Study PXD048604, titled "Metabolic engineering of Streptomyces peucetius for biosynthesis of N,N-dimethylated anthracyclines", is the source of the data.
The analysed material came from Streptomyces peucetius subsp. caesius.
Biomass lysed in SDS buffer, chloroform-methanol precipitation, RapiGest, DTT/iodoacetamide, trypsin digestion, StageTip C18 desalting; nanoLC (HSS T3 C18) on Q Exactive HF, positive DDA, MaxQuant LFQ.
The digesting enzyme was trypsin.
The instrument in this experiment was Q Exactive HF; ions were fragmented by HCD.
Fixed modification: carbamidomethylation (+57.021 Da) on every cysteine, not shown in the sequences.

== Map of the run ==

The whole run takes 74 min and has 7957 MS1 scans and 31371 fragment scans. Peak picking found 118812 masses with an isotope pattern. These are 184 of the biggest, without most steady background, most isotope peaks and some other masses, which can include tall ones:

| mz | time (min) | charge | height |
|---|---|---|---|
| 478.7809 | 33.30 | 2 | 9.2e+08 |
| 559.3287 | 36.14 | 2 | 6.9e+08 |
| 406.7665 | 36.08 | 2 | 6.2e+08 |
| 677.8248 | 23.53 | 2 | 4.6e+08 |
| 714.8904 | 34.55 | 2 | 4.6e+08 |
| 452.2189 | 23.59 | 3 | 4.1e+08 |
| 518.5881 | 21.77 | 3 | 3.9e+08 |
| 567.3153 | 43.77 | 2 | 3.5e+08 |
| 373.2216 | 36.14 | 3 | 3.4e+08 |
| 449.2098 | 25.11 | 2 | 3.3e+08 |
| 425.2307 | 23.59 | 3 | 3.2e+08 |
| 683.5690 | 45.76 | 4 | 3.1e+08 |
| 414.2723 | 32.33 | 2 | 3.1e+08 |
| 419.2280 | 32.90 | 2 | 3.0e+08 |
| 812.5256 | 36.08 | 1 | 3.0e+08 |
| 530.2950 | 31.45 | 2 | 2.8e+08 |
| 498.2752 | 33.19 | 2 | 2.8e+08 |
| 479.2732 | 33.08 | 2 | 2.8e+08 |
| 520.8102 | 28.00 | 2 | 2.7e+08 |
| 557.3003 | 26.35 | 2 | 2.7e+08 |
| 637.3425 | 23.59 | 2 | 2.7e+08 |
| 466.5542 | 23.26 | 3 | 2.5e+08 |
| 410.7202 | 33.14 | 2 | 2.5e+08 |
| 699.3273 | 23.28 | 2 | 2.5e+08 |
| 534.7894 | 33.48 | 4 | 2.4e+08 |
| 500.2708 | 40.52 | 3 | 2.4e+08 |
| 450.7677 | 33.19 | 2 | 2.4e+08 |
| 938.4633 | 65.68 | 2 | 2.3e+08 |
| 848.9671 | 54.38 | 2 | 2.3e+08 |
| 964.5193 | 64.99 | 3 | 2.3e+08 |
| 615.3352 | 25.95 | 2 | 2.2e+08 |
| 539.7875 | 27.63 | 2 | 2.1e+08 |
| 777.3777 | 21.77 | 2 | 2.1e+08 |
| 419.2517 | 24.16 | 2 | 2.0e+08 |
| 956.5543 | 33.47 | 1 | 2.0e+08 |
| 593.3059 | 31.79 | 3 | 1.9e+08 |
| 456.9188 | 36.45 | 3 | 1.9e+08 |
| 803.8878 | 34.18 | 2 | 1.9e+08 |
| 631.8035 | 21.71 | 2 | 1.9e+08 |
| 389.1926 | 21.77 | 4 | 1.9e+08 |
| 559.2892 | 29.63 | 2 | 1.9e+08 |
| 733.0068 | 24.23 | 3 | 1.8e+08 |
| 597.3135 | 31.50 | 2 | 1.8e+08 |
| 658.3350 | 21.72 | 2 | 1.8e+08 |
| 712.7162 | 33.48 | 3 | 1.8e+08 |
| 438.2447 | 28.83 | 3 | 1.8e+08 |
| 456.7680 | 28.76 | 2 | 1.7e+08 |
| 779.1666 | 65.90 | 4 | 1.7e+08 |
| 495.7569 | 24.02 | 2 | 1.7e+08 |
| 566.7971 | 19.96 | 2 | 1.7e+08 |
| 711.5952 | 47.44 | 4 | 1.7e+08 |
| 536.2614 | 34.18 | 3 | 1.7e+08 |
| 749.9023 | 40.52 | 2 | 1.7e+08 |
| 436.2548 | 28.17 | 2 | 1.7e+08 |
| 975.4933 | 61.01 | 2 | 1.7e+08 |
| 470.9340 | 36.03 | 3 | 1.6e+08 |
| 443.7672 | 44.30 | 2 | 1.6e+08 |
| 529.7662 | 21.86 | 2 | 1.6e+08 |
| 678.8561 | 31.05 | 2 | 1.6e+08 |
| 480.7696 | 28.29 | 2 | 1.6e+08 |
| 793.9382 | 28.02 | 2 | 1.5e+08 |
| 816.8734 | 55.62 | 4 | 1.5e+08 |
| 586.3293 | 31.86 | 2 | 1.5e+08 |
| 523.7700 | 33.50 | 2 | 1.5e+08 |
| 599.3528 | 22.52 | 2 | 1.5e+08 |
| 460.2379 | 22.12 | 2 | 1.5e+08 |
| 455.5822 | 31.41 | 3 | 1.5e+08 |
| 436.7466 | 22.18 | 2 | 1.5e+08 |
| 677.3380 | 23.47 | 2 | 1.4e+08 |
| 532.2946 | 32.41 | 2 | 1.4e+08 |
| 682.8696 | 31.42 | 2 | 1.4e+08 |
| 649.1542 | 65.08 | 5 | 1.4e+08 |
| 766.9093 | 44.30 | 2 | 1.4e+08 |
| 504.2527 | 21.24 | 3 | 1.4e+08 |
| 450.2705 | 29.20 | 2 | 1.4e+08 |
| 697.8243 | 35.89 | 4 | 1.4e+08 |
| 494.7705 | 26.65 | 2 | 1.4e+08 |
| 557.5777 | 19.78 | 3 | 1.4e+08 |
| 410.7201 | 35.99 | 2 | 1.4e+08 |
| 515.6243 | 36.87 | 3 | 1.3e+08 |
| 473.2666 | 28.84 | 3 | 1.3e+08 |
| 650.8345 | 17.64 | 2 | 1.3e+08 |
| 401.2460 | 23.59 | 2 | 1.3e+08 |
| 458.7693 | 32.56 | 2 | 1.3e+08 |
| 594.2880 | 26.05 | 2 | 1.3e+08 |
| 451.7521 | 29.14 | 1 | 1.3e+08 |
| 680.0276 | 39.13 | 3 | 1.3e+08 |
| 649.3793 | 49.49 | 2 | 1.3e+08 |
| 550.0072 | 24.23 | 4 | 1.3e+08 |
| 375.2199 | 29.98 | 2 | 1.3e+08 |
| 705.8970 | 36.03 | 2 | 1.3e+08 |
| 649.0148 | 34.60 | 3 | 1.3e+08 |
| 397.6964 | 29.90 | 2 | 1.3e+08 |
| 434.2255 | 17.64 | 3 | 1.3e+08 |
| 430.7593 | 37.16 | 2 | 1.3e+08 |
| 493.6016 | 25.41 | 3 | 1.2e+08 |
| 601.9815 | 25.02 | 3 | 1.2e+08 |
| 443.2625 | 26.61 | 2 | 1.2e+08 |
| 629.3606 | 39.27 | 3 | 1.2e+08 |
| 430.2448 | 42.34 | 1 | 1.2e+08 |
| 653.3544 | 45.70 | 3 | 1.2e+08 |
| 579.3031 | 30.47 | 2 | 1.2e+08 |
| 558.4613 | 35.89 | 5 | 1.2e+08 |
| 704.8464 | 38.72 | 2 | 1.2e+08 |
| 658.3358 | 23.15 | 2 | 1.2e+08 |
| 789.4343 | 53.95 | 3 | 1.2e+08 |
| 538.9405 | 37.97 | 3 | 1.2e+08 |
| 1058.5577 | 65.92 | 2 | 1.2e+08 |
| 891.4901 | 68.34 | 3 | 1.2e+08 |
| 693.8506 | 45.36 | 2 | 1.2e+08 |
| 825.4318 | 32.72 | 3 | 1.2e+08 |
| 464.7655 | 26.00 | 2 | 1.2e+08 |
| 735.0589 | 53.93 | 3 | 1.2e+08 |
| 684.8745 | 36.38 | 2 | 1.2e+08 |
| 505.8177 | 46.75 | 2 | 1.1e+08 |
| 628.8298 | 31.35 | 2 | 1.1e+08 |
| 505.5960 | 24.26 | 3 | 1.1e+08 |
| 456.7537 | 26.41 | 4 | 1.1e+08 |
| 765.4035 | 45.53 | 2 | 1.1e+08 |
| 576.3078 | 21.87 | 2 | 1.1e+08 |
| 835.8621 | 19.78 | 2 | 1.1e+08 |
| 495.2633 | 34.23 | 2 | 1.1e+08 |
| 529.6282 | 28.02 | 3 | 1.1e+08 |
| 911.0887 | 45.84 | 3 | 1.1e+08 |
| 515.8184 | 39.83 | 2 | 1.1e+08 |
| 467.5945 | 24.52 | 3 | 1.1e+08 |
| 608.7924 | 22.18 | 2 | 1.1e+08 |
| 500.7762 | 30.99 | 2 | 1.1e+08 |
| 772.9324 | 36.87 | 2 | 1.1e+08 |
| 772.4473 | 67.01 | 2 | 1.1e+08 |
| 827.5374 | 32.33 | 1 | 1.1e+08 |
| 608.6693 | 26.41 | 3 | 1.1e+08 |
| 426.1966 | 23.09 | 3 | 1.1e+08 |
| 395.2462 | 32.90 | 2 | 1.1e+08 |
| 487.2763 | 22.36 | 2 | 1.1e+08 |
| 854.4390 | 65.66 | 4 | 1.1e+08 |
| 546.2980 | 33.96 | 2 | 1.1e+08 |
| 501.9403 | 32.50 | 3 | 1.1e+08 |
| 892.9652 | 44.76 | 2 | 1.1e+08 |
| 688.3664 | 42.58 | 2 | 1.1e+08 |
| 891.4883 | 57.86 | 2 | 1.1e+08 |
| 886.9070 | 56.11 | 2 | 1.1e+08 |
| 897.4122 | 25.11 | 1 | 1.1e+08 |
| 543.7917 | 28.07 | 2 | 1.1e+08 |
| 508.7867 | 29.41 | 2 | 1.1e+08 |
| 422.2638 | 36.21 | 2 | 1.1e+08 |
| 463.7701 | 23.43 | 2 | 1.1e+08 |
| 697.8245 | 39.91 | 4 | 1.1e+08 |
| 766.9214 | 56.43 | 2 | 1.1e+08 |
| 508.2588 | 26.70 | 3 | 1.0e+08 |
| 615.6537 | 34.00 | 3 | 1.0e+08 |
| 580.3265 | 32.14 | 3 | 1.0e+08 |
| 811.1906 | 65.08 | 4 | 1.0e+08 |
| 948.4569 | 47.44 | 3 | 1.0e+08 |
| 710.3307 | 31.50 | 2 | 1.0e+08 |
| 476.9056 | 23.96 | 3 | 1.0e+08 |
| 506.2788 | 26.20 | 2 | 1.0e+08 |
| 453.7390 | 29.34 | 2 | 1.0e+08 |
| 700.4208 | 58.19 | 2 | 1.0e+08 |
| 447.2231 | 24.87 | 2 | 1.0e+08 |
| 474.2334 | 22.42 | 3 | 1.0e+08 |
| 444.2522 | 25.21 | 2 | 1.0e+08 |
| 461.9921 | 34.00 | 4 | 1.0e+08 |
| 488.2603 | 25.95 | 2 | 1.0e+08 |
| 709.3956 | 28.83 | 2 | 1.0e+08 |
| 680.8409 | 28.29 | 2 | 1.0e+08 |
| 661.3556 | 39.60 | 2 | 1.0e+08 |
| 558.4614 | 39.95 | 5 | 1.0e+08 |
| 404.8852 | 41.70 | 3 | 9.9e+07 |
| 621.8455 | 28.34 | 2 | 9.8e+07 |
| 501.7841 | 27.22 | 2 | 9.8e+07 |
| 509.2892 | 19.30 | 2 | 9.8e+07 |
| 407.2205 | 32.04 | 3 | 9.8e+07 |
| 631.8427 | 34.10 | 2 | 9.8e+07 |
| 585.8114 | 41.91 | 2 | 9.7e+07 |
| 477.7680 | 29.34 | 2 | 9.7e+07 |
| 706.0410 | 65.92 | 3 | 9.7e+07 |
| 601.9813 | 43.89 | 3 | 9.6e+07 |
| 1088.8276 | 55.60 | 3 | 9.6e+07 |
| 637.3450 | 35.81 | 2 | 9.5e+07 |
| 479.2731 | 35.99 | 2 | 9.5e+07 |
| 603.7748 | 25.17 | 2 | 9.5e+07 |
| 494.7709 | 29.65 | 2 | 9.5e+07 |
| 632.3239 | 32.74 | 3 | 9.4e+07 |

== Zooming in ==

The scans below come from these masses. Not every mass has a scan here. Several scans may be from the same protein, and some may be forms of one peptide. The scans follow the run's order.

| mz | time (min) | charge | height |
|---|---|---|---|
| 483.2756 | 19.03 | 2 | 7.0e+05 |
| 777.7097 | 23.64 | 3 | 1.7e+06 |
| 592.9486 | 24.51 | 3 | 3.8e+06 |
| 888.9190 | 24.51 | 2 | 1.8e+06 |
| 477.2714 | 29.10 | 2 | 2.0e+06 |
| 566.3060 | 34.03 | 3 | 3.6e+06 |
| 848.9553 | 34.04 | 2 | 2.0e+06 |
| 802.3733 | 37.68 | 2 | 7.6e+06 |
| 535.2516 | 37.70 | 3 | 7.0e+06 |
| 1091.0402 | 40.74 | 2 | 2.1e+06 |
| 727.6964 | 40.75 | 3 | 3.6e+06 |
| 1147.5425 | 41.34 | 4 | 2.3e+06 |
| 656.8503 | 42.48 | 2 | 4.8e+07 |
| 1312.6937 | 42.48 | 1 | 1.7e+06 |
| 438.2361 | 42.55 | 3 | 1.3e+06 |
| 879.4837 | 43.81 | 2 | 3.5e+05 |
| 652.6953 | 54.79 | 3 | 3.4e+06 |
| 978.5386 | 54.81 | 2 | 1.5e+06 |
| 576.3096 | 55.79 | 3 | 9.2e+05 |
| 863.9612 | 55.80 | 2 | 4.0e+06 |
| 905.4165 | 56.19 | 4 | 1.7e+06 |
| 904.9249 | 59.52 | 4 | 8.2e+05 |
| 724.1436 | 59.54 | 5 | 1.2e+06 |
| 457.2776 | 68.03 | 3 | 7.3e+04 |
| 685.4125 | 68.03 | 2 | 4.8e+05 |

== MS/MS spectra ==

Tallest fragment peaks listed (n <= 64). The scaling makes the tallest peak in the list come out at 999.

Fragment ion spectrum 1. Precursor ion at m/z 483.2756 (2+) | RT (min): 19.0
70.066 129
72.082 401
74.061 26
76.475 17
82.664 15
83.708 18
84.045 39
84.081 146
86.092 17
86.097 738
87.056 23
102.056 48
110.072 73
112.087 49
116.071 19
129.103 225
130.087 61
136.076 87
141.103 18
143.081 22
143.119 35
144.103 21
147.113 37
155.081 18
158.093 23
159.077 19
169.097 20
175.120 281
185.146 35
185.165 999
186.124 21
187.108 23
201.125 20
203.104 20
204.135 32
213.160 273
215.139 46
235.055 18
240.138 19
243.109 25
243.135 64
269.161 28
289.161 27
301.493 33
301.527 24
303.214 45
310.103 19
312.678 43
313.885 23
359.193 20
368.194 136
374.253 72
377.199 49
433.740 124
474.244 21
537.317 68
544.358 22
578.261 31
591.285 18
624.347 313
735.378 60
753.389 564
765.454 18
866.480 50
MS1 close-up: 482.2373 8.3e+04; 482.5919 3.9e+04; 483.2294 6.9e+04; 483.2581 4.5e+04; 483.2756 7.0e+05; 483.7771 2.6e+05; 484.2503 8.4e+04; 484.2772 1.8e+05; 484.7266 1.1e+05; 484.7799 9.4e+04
First choice: VIESYAKR (99%)
Protein: Methionine aminopeptidase (map, A0ABY6I483)
Fragment ions: 72.082 is Imm-V, 84.045 is Imm-E-H2O, 84.081 is Imm-K-NH3, 86.097 is Imm-L/I, 102.056 is Imm-E, 112.087 is Imm-R-NH3, 136.076 is Imm-Y, 158.093 is y1-NH3, 175.120 is y1, 185.165 is a2, 213.160 is b2, 215.139 is internal IE-CO, 243.135 is internal IE, 269.161 is y4^2, 303.214 is y2, 312.678 is y5^2, 368.194 is y6-H2O^2, 374.253 is y3, 377.199 is y6^2, 433.740 is y7^2, 537.317 is y4, 624.347 is y5, 735.378 is y6-H2O, 753.389 is y6, 866.480 is y7

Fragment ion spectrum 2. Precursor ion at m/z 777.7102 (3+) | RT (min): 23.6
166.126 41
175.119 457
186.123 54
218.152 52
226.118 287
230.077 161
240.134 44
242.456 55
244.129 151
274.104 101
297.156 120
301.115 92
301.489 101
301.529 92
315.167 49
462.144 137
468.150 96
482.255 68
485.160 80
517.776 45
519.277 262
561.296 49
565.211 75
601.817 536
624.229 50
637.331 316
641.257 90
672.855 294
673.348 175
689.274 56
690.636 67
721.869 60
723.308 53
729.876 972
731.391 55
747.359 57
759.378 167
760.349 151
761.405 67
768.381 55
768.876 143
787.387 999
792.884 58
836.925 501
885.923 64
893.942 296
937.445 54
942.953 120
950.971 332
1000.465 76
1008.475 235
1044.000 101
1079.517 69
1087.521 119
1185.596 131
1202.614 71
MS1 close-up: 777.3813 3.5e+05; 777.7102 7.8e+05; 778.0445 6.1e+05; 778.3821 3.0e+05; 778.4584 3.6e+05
First choice: unidentified

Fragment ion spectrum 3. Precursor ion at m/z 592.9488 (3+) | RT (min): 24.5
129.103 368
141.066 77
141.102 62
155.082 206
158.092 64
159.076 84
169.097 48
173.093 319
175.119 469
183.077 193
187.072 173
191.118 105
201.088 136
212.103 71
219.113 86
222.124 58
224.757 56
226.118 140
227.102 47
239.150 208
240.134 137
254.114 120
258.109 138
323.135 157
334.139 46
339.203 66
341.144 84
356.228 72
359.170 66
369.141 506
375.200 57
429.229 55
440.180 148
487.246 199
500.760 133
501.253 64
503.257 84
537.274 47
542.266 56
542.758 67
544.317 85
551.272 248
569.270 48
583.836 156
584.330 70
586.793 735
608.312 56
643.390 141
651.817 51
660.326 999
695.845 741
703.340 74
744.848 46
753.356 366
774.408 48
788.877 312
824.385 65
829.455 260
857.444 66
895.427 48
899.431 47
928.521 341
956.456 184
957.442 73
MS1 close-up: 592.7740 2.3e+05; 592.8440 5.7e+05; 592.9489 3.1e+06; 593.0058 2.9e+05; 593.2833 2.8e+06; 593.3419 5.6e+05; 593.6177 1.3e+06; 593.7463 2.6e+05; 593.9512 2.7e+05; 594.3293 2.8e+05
First choice: EAADAFAQGGRAEQAER (99%)
Fragment ions: 158.092 is y1-NH3, 159.076 is internal AD-CO, 173.093 is a2, 175.119 is y1, 183.077 is b2-H2O, 187.072 is internal AD, 191.118 is internal AF-CO, 201.088 is b2, 219.113 is internal AF, 254.114 is b3-H2O, 258.109 is internal EQ, 334.139 is internal DAF, 369.141 is b4-H2O, 375.200 is y3, 440.180 is b5-H2O, 487.246 is y9^2, 503.257 is y4, 542.266 is y10-H2O^2, 542.758 is y10-NH3^2, 551.272 is y10^2, 586.793 is y11^2, 651.817 is y12-NH3^2, 660.326 is y12^2, 695.845 is y13^2, 703.340 is y6, 744.848 is y14-NH3^2, 753.356 is y14^2, 788.877 is y15^2, 824.385 is y16^2, 899.431 is y8-NH3, 956.456 is y9-NH3
Probably mixed in: QKVGEVAANIR (2+, m/z 592.84): 356.228 is b3, 544.317 is y5, 643.390 is y6, 829.455 is y8, 928.521 is y9

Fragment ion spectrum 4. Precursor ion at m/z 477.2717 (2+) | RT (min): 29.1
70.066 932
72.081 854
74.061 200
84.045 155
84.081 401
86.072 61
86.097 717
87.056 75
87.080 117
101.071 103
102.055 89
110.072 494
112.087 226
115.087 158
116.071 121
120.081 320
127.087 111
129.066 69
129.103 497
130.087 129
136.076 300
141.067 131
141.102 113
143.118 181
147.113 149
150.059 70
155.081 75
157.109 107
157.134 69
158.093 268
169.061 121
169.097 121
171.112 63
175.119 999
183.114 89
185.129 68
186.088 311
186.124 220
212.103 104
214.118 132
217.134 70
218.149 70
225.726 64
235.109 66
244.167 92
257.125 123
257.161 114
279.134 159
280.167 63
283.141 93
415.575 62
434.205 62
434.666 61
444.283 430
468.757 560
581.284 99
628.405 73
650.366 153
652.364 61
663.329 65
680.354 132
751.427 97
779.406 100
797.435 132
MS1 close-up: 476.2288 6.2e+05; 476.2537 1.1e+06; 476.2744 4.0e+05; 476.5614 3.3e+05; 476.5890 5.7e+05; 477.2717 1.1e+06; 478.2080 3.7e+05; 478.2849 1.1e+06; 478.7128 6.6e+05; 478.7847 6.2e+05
First choice: RFGYGVVR (99%)
Protein: Methionine aminopeptidase (map, A0ABY6I483)
Fragment ions: 72.081 is Imm-V, 112.087 is Imm-R-NH3, 120.081 is Imm-F, 136.076 is Imm-Y, 157.109 is y1-H2O, 158.093 is y1-NH3, 175.119 is y1, 257.161 is y2-NH3, 468.757 is precursor-NH3^2, 581.284 is b5, 650.366 is y6, 663.329 is b6-NH3, 680.354 is b6, 797.435 is y7

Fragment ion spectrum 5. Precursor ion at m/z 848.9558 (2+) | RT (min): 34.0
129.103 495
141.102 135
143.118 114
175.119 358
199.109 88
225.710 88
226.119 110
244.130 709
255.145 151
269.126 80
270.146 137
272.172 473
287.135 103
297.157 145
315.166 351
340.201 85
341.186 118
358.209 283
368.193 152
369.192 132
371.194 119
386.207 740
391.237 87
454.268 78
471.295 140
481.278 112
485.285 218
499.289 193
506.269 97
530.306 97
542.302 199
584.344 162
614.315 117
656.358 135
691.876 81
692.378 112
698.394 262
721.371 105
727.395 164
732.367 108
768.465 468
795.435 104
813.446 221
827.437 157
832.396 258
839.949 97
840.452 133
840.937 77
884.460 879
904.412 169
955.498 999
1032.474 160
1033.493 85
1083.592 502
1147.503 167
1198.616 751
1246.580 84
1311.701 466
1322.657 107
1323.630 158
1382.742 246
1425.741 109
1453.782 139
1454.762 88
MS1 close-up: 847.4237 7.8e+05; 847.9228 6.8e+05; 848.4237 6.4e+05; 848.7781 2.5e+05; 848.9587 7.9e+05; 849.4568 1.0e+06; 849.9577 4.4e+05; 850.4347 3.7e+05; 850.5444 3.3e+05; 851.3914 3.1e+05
First choice: SGVAALDKAGENVVNPR (99%)
Fragment ions: 175.119 is y1, 226.119 is b3-H2O, 244.130 is b3, 255.145 is y2-NH3, 272.172 is y2, 297.157 is b4-H2O, 315.166 is b4, 358.209 is a5, 368.193 is b5-H2O, 369.192 is y3-NH3, 371.194 is internal AALD, 386.207 is b5, 471.295 is a6, 481.278 is b6-H2O, 485.285 is y4, 499.289 is b6, 542.302 is y10^2, 584.344 is y5, 614.315 is b7, 656.358 is b14^2, 691.876 is y13^2, 692.378 is y13^2 13C, 698.394 is y6, 727.395 is y14^2, 795.435 is b9-H2O, 813.446 is b9, 827.437 is y7, 839.949 is precursor-H2O^2, 840.452 is precursor-NH3^2, 884.460 is y8, 955.498 is y9, 1083.592 is y10, 1198.616 is y11, 1311.701 is b14, 1382.742 is y13, 1425.741 is b15, 1453.782 is y14

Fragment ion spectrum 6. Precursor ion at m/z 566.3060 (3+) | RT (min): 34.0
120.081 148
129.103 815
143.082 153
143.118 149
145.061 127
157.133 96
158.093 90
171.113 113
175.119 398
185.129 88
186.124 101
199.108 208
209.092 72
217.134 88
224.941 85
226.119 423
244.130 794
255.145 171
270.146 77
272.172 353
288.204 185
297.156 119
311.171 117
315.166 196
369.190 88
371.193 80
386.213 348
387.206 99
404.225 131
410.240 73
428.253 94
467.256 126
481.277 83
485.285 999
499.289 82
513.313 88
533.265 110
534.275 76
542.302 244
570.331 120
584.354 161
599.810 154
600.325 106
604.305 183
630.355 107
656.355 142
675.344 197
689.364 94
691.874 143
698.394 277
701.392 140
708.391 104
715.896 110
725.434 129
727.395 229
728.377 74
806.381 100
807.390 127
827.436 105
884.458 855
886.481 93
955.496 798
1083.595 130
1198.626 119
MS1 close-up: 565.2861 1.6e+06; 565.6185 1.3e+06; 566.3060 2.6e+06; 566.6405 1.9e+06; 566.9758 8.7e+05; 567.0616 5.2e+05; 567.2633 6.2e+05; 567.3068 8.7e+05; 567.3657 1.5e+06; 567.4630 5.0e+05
Same neutral mass as scan 5, in a different charge state and at about the same time. Recurring here: scan 5's y7, y8, y9, y10, y10^2, y11, y13^2 and y14^2.
First choice: SGVAALDKAGENVVNPR (99%)
Fragment ions: 143.082 is internal AA, 143.118 is internal VA-CO, 145.061 is b2, 157.133 is internal AL-CO, 158.093 is y1-NH3, 171.113 is internal VA, 175.119 is y1, 185.129 is internal AL, 226.119 is b3-H2O, 244.130 is b3, 255.145 is y2-NH3, 272.172 is y2, 297.156 is b4-H2O, 311.171 is internal VNP, 315.166 is b4, 369.190 is y3-NH3, 371.193 is internal AALD, 386.213 is y3, 410.240 is internal VVNP, 428.253 is internal ALDK, 481.277 is b6-H2O, 485.285 is y4, 499.289 is b6, 542.302 is y10^2, 584.354 is y5, 599.810 is y11^2, 656.355 is b14^2, 691.874 is y13^2, 698.394 is y6, 727.395 is y14^2, 827.436 is y7, 884.458 is y8, 955.496 is y9, 1083.595 is y10, 1198.626 is y11

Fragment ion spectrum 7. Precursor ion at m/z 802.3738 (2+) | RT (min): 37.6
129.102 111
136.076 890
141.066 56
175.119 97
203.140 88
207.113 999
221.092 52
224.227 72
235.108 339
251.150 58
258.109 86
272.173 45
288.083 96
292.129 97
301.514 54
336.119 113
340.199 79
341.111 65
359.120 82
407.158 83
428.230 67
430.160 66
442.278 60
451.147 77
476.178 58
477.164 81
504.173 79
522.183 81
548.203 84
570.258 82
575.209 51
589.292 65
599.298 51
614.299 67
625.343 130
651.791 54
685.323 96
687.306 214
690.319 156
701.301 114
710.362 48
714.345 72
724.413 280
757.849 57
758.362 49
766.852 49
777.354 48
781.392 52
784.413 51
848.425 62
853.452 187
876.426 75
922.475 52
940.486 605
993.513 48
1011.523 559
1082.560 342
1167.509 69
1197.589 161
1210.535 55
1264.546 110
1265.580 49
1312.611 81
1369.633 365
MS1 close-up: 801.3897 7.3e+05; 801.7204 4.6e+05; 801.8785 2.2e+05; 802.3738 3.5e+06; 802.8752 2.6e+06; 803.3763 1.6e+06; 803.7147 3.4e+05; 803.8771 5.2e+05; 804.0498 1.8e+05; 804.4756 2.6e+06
First choice: AYGDDAASEVREHLA (99%)
Fragment ions: 136.076 is Imm-Y, 203.140 is y2, 207.113 is a2, 221.092 is internal YG, 235.108 is b2, 251.150 is internal HL, 258.109 is internal DAA, 288.083 is internal GDD, 292.129 is b3, 336.119 is internal YGD, 340.199 is y3, 359.120 is internal GDDA, 407.158 is b4, 451.147 is internal YGDD, 504.173 is b5-H2O, 522.183 is b5, 575.209 is b6-H2O, 599.298 is y11^2, 625.343 is y5, 685.323 is y13^2, 701.301 is b13^2, 724.413 is y6, 757.849 is b14^2, 766.852 is y14^2, 853.452 is y7, 922.475 is y8-H2O, 940.486 is y8, 993.513 is y9-H2O, 1011.523 is y9, 1082.560 is y10, 1197.589 is y11, 1264.546 is b12, 1312.611 is y12, 1369.633 is y13

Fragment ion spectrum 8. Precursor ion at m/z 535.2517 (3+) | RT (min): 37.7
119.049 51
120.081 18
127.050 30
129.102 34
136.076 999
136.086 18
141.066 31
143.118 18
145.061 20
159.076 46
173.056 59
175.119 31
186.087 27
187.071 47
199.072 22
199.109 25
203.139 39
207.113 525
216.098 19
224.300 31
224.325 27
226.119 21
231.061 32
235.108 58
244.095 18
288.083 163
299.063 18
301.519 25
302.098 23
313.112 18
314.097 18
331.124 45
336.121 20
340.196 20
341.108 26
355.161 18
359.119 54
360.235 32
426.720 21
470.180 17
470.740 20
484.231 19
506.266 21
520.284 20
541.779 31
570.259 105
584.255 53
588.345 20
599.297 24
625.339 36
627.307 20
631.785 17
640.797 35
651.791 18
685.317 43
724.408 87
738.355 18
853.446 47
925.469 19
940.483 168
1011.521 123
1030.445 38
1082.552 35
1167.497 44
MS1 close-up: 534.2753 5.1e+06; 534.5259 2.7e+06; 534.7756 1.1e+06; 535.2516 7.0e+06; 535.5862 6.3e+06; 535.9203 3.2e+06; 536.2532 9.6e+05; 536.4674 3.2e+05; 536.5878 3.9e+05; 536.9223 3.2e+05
The same neutral mass as scan 7, at another charge and at about the same time. Recurring here: scan 7's y5, y6, y7, y8, y9, y10, y11^2 and y13^2.
First choice: AYGDDAASEVREHLA (99%)
Fragment ions: 136.076 is Imm-Y, 141.066 is internal AS-H2O, 145.061 is internal GD-CO, 159.076 is internal AS, 173.056 is internal GD, 187.071 is internal DA, 203.139 is y2, 207.113 is a2, 226.119 is y4-H2O^2, 231.061 is internal DD, 235.108 is b2, 288.083 is internal GDD, 302.098 is internal DDA, 340.196 is y3, 359.119 is internal GDDA, 470.740 is y8^2, 506.266 is y9^2, 541.779 is y10^2, 599.297 is y11^2, 625.339 is y5, 685.317 is y13^2, 724.408 is y6, 853.446 is y7, 940.483 is y8, 1011.521 is y9, 1082.552 is y10

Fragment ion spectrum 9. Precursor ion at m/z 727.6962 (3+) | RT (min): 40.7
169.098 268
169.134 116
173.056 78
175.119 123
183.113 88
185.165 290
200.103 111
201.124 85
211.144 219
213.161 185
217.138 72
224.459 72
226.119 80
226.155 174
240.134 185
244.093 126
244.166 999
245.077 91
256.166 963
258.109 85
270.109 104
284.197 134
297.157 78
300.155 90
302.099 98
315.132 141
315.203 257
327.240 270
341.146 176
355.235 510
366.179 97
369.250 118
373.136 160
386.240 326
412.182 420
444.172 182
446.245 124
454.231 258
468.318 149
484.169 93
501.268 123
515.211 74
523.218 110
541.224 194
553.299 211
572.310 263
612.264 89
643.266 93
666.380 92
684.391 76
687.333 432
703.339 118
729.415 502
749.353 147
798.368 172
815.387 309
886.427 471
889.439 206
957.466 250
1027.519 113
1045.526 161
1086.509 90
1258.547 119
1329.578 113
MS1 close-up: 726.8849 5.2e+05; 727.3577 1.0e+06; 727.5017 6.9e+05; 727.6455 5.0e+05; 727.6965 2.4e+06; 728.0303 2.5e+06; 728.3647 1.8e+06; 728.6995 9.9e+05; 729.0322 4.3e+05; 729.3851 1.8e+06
First choice: AALVLSEPAAGDEAAQDADAAPK (99%)
Fragment ions: 169.098 is internal PA, 173.056 is internal GD, 183.113 is internal LS-H2O, 185.165 is internal LV-CO, 200.103 is internal AQ, 201.124 is internal LS, 213.161 is internal LV, 226.155 is y2-H2O, 240.134 is internal PAA, 244.093 is internal QD, 244.166 is y2, 245.077 is internal DE, 256.166 is b3, 258.109 is internal ADA, 284.197 is internal ALV, 297.157 is internal PAAG, 302.099 is internal GDE, 315.132 is internal AQD, 315.203 is y3, 327.240 is a4, 355.235 is b4, 373.136 is internal AGDE, 386.240 is y4, 412.182 is internal PAAGD, 468.318 is b5, 501.268 is y5, 541.224 is internal PAAGDE, 572.310 is y6, 666.380 is b7-H2O, 684.391 is b7, 687.333 is y7, 749.353 is y16^2, 798.368 is y8-NH3, 815.387 is y8, 886.427 is y9, 957.466 is y10, 1086.509 is y11, 1258.547 is y13

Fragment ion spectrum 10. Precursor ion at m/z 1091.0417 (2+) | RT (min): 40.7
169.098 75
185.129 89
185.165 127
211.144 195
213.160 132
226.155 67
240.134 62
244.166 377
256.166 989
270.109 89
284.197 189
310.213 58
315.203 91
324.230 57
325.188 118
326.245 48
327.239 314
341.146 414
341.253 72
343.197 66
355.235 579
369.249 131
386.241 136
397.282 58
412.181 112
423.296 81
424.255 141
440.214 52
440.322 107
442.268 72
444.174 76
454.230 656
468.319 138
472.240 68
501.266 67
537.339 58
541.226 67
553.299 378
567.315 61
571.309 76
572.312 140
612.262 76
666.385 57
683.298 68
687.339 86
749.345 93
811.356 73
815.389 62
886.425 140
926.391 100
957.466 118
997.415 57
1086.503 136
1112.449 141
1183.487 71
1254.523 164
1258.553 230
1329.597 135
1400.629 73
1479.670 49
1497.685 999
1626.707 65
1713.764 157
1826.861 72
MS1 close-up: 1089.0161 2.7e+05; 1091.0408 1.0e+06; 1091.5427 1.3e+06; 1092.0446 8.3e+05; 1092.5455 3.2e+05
Same neutral mass as scan 9, at another charge and at about the same time. The peaks in common include scan 9's y6, y7, y8, y9, y10, y11, y13 and y16^2.
First choice: AALVLSEPAAGDEAAQDADAAPK (99%)
Fragment ions: 169.098 is internal PA, 185.129 is internal AL, 185.165 is internal LV-CO, 213.160 is internal LV, 226.155 is y2-H2O, 240.134 is internal PAA, 244.166 is y2, 256.166 is b3, 284.197 is internal ALV, 315.203 is y3, 326.245 is internal LVL, 327.239 is a4, 355.235 is b4, 386.241 is y4, 397.282 is internal ALVL, 412.181 is internal PAAGD, 440.322 is a5, 468.319 is b5, 501.266 is y5, 537.339 is b6-H2O, 541.226 is internal PAAGDE, 572.312 is y6, 666.385 is b7-H2O, 687.339 is y7, 749.345 is y16^2, 815.389 is y8, 886.425 is y9, 957.466 is y10, 1086.503 is y11, 1258.553 is y13, 1329.597 is y14, 1400.629 is y15, 1479.670 is y16-H2O, 1497.685 is y16, 1626.707 is y17, 1713.764 is y18, 1826.861 is y19

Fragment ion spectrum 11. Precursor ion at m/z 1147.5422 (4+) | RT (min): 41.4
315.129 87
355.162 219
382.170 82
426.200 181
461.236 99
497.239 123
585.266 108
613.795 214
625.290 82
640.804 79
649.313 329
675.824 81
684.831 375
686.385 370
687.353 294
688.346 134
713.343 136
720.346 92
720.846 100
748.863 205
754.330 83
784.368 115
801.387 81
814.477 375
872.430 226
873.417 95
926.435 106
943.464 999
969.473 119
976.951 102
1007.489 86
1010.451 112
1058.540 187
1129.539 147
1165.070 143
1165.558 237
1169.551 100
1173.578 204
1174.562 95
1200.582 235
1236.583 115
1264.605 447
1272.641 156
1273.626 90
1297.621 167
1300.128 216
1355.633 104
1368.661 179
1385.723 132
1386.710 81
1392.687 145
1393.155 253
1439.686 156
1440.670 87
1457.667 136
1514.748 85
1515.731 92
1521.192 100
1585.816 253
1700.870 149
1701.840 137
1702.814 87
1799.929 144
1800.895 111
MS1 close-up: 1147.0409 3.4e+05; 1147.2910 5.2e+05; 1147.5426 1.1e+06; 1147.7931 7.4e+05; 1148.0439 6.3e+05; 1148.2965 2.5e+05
First choice: none found

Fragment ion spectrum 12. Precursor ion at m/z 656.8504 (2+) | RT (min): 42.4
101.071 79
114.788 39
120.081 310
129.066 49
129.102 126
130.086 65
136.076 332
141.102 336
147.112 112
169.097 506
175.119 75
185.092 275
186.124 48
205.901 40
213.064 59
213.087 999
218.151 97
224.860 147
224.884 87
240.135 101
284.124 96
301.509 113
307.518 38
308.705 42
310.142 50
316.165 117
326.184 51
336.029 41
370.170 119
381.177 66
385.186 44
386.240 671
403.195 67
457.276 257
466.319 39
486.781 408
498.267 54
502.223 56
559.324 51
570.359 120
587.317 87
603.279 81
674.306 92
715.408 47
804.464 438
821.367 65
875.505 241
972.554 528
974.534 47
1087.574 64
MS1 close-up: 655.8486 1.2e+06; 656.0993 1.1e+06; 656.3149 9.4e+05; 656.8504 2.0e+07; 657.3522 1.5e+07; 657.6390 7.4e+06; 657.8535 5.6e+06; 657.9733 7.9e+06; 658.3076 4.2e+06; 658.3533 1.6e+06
First choice: GAPDPAFSLAPAAK (99%)
Fragment ions: 101.071 is a2, 120.081 is Imm-F, 129.066 is b2, 129.102 is y1-H2O, 130.086 is y1-NH3, 141.102 is internal AP-CO, 147.112 is y1, 169.097 is internal AP, 185.092 is internal PD-CO, 213.087 is internal PD, 218.151 is y2, 240.135 is internal APA, 284.124 is internal APD, 310.142 is internal PDP, 316.165 is internal PAF, 381.177 is internal APDP, 386.240 is y4, 403.195 is internal PAFS, 457.276 is y5, 486.781 is y10^2, 570.359 is y6, 587.317 is internal PAFSLA, 804.464 is y8, 875.505 is y9, 972.554 is y10, 1087.574 is y11

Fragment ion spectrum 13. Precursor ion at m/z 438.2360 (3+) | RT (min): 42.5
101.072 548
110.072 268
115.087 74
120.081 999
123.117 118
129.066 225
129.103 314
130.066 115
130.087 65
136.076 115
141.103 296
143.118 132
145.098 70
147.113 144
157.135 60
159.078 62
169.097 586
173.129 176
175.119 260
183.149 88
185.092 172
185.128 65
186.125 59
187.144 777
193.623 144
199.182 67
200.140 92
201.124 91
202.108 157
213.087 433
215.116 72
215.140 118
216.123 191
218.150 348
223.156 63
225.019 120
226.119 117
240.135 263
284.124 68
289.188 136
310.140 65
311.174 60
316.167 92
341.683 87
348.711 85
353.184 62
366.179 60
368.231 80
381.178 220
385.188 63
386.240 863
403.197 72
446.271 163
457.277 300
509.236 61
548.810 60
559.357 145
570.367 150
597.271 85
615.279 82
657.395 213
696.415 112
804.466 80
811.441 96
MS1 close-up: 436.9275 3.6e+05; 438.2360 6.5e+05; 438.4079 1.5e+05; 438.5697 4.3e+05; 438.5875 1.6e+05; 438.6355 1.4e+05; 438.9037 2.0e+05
The same neutral mass as scan 12, in a different charge state and at about the same time. Shared peaks include scan 12's b2, y1, y2, y4, y5, y6 and y8.
First choice: GAPDPAFSLAPAAK (99%)
Fragment ions: 101.072 is a2, 120.081 is Imm-F, 129.066 is b2, 129.103 is y1-H2O, 130.087 is y1-NH3, 145.098 is y3^2, 147.113 is y1, 193.623 is y4^2, 200.140 is y2-H2O, 201.124 is y2-NH3, 218.150 is y2, 226.119 is b3, 240.135 is internal APA, 284.124 is internal APD, 289.188 is y3, 310.140 is internal PDP, 311.174 is internal APAA, 316.167 is internal PAF, 368.231 is y4-H2O, 381.178 is internal APDP, 386.240 is y4, 403.197 is internal PAFS, 457.277 is y5, 509.236 is b6, 570.367 is y6, 615.279 is internal PDPAFS, 657.395 is y7, 804.466 is y8
Probably mixed in: TLATIDHITLGR (3+, m/z 437.59): 175.119 is y1, 215.140 is b2, 446.271 is y4, 559.357 is y5, 696.415 is y6, 811.441 is y7

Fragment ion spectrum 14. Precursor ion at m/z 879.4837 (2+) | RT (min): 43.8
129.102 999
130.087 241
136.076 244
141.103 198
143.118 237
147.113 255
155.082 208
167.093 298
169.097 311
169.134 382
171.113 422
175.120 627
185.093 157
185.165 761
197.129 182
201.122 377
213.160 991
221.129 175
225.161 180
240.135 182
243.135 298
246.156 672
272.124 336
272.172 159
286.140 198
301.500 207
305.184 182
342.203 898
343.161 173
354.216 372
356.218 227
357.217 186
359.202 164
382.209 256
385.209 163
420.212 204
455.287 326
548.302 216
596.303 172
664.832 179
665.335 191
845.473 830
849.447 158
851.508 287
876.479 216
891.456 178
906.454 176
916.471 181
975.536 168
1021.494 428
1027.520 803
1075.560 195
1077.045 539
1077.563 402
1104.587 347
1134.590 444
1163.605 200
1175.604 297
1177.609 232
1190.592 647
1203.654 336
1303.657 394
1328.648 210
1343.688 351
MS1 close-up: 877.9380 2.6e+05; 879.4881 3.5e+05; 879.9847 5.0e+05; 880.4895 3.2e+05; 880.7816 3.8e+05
First choice: VLELIDTEPSIKDGTK (99%)
Fragment ions: 129.102 is y1-H2O, 130.087 is y1-NH3, 147.113 is y1, 185.165 is a2, 213.160 is b2, 305.184 is y3, 342.203 is b3, 356.218 is internal LEL, 420.212 is y4, 455.287 is b4, 548.302 is y5, 845.473 is y8, 1075.560 is y10, 1190.592 is y11

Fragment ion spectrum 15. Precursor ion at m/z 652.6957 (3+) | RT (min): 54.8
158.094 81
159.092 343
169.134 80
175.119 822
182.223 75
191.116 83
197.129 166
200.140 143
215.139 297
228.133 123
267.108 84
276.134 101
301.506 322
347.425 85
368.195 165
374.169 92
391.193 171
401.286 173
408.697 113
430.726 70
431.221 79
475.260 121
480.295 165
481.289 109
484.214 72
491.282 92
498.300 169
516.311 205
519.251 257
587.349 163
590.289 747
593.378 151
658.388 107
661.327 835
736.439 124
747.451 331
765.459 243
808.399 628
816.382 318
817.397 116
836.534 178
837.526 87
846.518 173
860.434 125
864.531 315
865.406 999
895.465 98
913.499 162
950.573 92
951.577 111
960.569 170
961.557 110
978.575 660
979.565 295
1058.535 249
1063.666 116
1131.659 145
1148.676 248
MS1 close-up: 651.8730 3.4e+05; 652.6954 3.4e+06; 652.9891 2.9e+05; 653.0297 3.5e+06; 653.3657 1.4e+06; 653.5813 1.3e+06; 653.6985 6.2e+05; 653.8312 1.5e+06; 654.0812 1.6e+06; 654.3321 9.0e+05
First choice: EIVRLPGVNLGFAAQTDR (99%)
Fragment ions: 158.094 is y1-NH3, 175.119 is y1, 200.140 is internal NL-CO, 215.139 is a2, 228.133 is internal NL, 276.134 is internal GFA, 368.195 is internal PGVN, 374.169 is y3-NH3, 391.193 is y3, 480.295 is b4-H2O, 498.300 is b4, 519.251 is y4, 590.289 is y5, 593.378 is b5-H2O, 661.327 is y6, 747.451 is b7-H2O, 765.459 is b7, 808.399 is y7, 836.534 is a8, 846.518 is b8-H2O, 864.531 is b8, 865.406 is y8, 950.573 is a9, 951.577 is a9 13C, 960.569 is b9-H2O, 961.557 is b9-NH3, 978.575 is b9, 1131.659 is b11-NH3, 1148.676 is b11

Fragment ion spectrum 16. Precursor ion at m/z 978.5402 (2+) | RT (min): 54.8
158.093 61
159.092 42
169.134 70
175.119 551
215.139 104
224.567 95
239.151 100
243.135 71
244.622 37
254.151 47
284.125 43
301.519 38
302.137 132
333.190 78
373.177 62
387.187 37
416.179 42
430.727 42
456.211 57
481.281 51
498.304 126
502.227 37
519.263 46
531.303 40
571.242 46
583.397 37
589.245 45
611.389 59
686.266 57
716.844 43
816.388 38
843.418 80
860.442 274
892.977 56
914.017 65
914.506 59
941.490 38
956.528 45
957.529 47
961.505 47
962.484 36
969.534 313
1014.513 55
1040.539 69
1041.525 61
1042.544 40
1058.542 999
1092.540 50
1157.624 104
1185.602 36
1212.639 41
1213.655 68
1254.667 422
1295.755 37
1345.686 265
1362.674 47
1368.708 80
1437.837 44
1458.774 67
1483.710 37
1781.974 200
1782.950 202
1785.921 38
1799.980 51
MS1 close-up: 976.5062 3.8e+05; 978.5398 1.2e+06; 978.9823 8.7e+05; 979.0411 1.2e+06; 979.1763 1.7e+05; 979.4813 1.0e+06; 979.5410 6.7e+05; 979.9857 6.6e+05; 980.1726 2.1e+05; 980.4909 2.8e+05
First choice: EIVRLPGVNLGFAAQTDR (90%)
Fragment ions: 158.093 is y1-NH3, 175.119 is y1, 215.139 is a2, 243.135 is b2, 254.151 is internal PGV, 416.179 is internal AQTD, 481.281 is b4-NH3, 498.304 is b4, 502.227 is y4-NH3, 583.397 is a5, 611.389 is b5, 914.017 is y17^2, 969.534 is precursor-H2O^2, 1092.540 is y10, 1295.755 is b12, 1345.686 is y13, 1437.837 is b14, 1458.774 is y14, 1781.974 is b17
Probably mixed in: SDVATDNPVPTPPFWGTR (2+, m/z 978.98): 302.137 is b3, 333.190 is y3, 589.245 is b6, 860.442 is y7, 1058.542 is y9, 1254.667 is y11, 1368.708 is y12

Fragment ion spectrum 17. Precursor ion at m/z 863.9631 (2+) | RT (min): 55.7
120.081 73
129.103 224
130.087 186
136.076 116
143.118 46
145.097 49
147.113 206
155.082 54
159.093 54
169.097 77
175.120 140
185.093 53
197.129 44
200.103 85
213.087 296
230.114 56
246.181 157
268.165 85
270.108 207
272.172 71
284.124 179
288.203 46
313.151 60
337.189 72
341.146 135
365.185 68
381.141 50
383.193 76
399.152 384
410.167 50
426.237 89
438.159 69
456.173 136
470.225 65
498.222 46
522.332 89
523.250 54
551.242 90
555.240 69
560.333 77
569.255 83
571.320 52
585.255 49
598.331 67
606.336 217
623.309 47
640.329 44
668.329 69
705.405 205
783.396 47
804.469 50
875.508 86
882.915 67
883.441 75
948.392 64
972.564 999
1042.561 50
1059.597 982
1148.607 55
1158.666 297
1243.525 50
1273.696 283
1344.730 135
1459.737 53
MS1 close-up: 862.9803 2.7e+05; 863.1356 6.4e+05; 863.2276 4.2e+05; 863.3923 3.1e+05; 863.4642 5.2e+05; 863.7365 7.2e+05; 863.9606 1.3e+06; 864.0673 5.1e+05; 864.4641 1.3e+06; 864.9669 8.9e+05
First choice: LGPDADVSPAVVGFNLR (99%)
Protein: YbhB/YbcL family Raf kinase inhibitor-like protein (OGH68_07780, A0ABY6I546)
Fragment ions: 120.081 is Imm-F, 143.118 is a2, 155.082 is internal GP, 169.097 is internal PA, 175.120 is y1, 185.093 is internal SP, 213.087 is internal PD, 268.165 is b3, 270.108 is internal GPD, 284.124 is internal PDA, 288.203 is y2, 341.146 is internal GPDA, 365.185 is b4-H2O, 383.193 is b4, 399.152 is internal PDAD, 498.222 is internal PDADV, 551.242 is b6-H2O, 569.255 is b6, 571.320 is y11-NH3^2, 585.255 is internal PDADVS, 606.336 is y5, 640.329 is a7, 668.329 is b7, 705.405 is y6, 804.469 is y7, 875.508 is y8, 972.564 is y9, 1042.561 is y10-NH3, 1059.597 is y10, 1158.666 is y11, 1273.696 is y12, 1344.730 is y13

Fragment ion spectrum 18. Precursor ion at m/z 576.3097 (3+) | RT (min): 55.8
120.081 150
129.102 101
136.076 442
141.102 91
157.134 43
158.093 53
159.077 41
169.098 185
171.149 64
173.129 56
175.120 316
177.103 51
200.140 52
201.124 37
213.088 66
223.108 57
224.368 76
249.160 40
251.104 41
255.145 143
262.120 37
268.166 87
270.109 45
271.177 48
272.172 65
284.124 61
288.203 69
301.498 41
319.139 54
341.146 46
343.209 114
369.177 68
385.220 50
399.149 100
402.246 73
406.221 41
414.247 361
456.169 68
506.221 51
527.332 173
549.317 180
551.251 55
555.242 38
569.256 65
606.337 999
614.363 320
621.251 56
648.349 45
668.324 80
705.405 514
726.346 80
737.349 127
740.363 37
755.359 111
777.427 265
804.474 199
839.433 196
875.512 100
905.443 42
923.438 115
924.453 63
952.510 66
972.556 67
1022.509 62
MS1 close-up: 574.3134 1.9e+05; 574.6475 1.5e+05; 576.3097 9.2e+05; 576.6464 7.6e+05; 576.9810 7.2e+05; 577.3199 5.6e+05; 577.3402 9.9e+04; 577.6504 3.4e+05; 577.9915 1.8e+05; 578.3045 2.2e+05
Same neutral mass as scan 17, at another charge and at about the same time. Recurring here: scan 17's b7, y1, y2, y5, y6, y7, y8 and y9.
First choice: LGPDADVSPAVVGFNLR (99%)
Protein: YbhB/YbcL family Raf kinase inhibitor-like protein (OGH68_07780, A0ABY6I546)
Fragment ions: 120.081 is Imm-F, 141.102 is internal PA-CO, 158.093 is y1-NH3, 169.098 is internal PA, 175.120 is y1, 213.088 is internal PD, 262.120 is internal FN, 268.166 is b3, 270.109 is internal GPD, 271.177 is y2-NH3, 284.124 is internal PDA, 288.203 is y2, 319.139 is internal GFN, 341.146 is internal GPDA, 385.220 is y3-NH3, 399.149 is internal PDAD, 402.246 is y3, 549.317 is y4, 551.251 is b6-H2O, 569.256 is b6, 606.337 is y5, 668.324 is b7, 705.405 is y6, 737.349 is b8-H2O, 755.359 is b8, 804.474 is y7, 875.512 is y8, 905.443 is b10-H2O, 923.438 is b10, 972.556 is y9, 1022.509 is b11

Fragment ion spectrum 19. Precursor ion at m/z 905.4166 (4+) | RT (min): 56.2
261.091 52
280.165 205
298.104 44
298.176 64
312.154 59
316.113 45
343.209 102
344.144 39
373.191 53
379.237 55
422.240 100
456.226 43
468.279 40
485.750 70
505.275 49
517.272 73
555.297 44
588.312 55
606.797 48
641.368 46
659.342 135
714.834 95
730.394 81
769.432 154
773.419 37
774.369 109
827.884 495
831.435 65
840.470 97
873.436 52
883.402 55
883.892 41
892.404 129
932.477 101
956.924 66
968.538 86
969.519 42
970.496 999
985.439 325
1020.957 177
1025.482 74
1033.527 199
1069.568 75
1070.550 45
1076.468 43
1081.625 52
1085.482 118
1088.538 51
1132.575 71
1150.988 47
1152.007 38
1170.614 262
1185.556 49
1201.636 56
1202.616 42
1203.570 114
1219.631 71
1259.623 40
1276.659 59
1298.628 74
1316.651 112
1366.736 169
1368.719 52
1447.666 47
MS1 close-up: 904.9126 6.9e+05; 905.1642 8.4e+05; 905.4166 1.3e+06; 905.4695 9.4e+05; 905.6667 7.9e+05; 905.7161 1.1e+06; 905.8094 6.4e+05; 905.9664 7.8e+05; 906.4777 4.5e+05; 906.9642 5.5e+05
First choice: EADEVN[Deamidated]ARFVALMEAGEEPESEAAMAAAEEHRR with an M+2 precursor (90%)
Fragment ions: 298.104 is b3-H2O, 316.113 is b3, 344.144 is internal DEV, 468.279 is y3, 606.797 is y11^2, 714.834 is y13^2, 827.884 is y15^2, 883.402 is y16-H2O^2, 883.892 is y16-NH3^2, 892.404 is y16^2, 956.924 is y17^2, 985.439 is y18^2, 1020.957 is y19^2, 1076.468 is y20-H2O^2, 1085.482 is y20^2, 1150.988 is y21^2, 1185.556 is b11-H2O, 1203.570 is b11, 1298.628 is b12-H2O, 1316.651 is b12

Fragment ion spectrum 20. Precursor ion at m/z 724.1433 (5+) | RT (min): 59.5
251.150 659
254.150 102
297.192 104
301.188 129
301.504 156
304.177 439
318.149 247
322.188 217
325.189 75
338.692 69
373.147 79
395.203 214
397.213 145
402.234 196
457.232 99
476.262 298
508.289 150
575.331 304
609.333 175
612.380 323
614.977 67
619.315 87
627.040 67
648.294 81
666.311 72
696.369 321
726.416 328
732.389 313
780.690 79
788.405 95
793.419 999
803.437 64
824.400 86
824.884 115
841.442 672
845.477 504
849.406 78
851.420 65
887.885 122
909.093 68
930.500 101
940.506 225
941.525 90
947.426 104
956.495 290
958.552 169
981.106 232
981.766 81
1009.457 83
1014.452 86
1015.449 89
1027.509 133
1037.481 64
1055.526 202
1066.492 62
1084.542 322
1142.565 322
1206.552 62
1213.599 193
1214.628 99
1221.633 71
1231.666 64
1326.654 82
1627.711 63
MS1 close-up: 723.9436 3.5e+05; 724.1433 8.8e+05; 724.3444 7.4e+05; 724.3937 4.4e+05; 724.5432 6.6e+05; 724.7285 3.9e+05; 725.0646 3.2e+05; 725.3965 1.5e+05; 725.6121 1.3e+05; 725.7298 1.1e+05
First choice: HIAPGVTTDELDRVAHEFMCDHGAYPSTLGYR with an M+1 precursor (99%)
Protein: Methionine aminopeptidase (map, A0ABY6I483)
Fragment ions: 251.150 is b2, 254.150 is internal PGV, 304.177 is b3-H2O, 322.188 is b3, 325.189 is internal APGV, 338.692 is b7^2, 395.203 is y3, 397.213 is y7^2, 476.262 is b5, 508.289 is y4, 575.331 is b6, 609.333 is y5, 696.369 is y6, 788.405 is b15^2, 793.419 is y7, 887.885 is y15^2, 956.495 is y8, 1014.452 is y26^3, 1027.509 is y9, 1066.492 is y28^3, 1084.542 is y10, 1627.711 is y14

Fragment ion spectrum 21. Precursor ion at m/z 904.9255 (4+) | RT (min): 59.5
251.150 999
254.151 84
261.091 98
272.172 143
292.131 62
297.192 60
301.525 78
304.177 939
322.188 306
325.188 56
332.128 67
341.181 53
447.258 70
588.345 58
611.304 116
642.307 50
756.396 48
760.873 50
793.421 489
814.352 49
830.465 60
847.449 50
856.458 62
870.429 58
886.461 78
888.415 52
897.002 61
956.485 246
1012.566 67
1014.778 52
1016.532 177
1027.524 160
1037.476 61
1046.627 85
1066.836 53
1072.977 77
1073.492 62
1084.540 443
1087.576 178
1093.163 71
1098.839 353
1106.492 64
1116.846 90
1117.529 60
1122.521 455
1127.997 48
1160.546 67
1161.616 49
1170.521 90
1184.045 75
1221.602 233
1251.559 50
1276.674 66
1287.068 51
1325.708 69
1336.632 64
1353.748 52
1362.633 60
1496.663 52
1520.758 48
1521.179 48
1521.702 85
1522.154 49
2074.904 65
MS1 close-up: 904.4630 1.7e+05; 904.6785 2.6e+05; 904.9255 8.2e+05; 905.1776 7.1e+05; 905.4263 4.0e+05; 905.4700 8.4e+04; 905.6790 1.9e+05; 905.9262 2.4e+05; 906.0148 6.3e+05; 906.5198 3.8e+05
First choice: HIAPGVTTDELDRVAHEFMCDHGAYPSTLGYR with an M+1 precursor (90%)
Protein: Methionine aminopeptidase (map, A0ABY6I483)
Fragment ions: 251.150 is b2, 254.151 is internal PGV, 292.131 is internal GAY, 304.177 is b3-H2O, 322.188 is b3, 325.188 is internal APGV, 611.304 is y11^2, 793.421 is y7, 814.352 is y14^2, 956.485 is y8, 1027.524 is y9, 1084.540 is y10, 1098.839 is y29^3, 1122.521 is y30^3, 1184.045 is y20^2, 1221.602 is y11, 1336.632 is y12, 1362.633 is y23^2, 1496.663 is y13, 1521.179 is y26^2

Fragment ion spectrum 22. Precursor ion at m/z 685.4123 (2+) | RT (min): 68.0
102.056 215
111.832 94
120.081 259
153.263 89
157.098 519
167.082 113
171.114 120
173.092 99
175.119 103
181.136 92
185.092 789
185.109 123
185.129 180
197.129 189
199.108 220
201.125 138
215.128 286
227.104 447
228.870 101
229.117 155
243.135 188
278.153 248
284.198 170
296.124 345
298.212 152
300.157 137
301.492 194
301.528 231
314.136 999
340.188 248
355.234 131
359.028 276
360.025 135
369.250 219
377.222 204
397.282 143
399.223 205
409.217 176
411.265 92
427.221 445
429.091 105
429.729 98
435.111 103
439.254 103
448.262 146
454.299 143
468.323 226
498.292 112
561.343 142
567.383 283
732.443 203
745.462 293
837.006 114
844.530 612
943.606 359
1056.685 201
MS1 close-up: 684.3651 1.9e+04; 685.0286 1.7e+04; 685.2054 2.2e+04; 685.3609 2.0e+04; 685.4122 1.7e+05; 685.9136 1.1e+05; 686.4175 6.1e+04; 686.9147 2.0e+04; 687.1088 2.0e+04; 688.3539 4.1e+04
First choice: SPELVVALLAVMK (99%)
Fragment ions: 102.056 is Imm-E, 157.098 is a2, 167.082 is b2-H2O, 171.114 is internal VA, 185.092 is b2, 185.129 is internal AL, 199.108 is internal PE-CO, 227.104 is internal PE, 243.135 is internal EL, 278.153 is y2, 284.198 is internal VAL, 296.124 is b3-H2O, 298.212 is internal ALL, 314.136 is b3, 340.188 is internal PEL, 369.250 is internal ALLA, 377.222 is y3, 397.282 is internal VALL, 399.223 is a4, 427.221 is b4, 439.254 is internal PELV, 448.262 is y4, 561.343 is y5, 745.462 is y7, 844.530 is y8, 943.606 is y9, 1056.685 is y10

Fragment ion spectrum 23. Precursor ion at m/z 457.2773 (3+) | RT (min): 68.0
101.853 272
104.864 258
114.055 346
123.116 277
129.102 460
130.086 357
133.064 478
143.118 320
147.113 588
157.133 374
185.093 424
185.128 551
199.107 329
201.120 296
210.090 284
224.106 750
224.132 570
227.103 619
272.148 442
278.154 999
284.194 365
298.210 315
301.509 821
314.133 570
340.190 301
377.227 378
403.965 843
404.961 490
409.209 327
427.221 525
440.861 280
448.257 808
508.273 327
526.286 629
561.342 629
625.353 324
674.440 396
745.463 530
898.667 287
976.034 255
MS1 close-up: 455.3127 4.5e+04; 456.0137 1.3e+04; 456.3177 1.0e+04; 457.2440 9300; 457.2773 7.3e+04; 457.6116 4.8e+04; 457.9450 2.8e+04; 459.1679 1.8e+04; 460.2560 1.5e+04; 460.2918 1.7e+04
Same neutral mass as scan 22, in a different charge state and at about the same time. Recurring here: that scan's b2, b3, b4, y2, y3, y4, y5 and y7.
First choice: SPELVVALLAVMK (99%)
Fragment ions: 129.102 is y1-H2O, 130.086 is y1-NH3, 147.113 is y1, 157.133 is internal AL-CO, 185.093 is b2, 185.128 is internal AL, 199.107 is internal PE-CO, 227.103 is internal PE, 278.154 is y2, 298.210 is internal ALL, 314.133 is b3, 377.227 is y3, 409.209 is b4-H2O, 427.221 is b4, 448.257 is y4, 508.273 is b5-H2O, 526.286 is b5, 561.342 is y5, 625.353 is b6, 674.440 is y6, 745.463 is y7

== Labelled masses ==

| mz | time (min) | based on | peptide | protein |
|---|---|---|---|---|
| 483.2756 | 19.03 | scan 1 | VIESYAKR | map |
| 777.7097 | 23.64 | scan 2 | not assigned | - |
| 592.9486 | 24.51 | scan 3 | EAADAFAQGGRAEQAER | - |
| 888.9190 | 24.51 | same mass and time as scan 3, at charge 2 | EAADAFAQGGRAEQAER | - |
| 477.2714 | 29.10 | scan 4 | RFGYGVVR | map |
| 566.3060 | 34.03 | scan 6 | SGVAALDKAGENVVNPR | - |
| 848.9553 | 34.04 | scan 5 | SGVAALDKAGENVVNPR | - |
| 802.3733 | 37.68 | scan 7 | AYGDDAASEVREHLA | - |
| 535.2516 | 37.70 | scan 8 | AYGDDAASEVREHLA | - |
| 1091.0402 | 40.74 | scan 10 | AALVLSEPAAGDEAAQDADAAPK | - |
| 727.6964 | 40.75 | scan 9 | AALVLSEPAAGDEAAQDADAAPK | - |
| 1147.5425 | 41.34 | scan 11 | not assigned | - |
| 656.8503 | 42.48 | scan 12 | GAPDPAFSLAPAAK | - |
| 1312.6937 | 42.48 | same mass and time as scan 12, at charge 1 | GAPDPAFSLAPAAK | - |
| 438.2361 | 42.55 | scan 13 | GAPDPAFSLAPAAK | - |
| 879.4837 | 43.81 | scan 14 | VLELIDTEPSIKDGTK | - |
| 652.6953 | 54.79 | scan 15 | EIVRLPGVNLGFAAQTDR | - |
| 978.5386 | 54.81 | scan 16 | EIVRLPGVNLGFAAQTDR | - |
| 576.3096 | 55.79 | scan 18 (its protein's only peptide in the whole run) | LGPDADVSPAVVGFNLR | YbhB/YbcL family Raf kinase inhibitor-like protein (A0ABY6I546) (rests on one peptide) |
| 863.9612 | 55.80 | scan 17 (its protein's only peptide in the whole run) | LGPDADVSPAVVGFNLR | YbhB/YbcL family Raf kinase inhibitor-like protein (A0ABY6I546) (rests on one peptide) |
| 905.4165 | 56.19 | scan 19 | EADEVN[Deamidated]ARFVALMEAGEEPESEAAMAAAEEHRR with an M+2 precursor | - |
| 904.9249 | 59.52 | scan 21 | HIAPGVTTDELDRVAHEFMCDHGAYPSTLGYR with an M+1 precursor | map |
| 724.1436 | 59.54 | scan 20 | HIAPGVTTDELDRVAHEFMCDHGAYPSTLGYR with an M+1 precursor | map |
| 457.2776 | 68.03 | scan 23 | SPELVVALLAVMK | - |
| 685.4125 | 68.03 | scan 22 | SPELVVALLAVMK | - |

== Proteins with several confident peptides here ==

- Scans 1, 4, 20 and 21: 3 peptides of Methionine aminopeptidase (map, A0ABY6I483). These scans cover residues 67-98 and 186-200 of its 285 residues.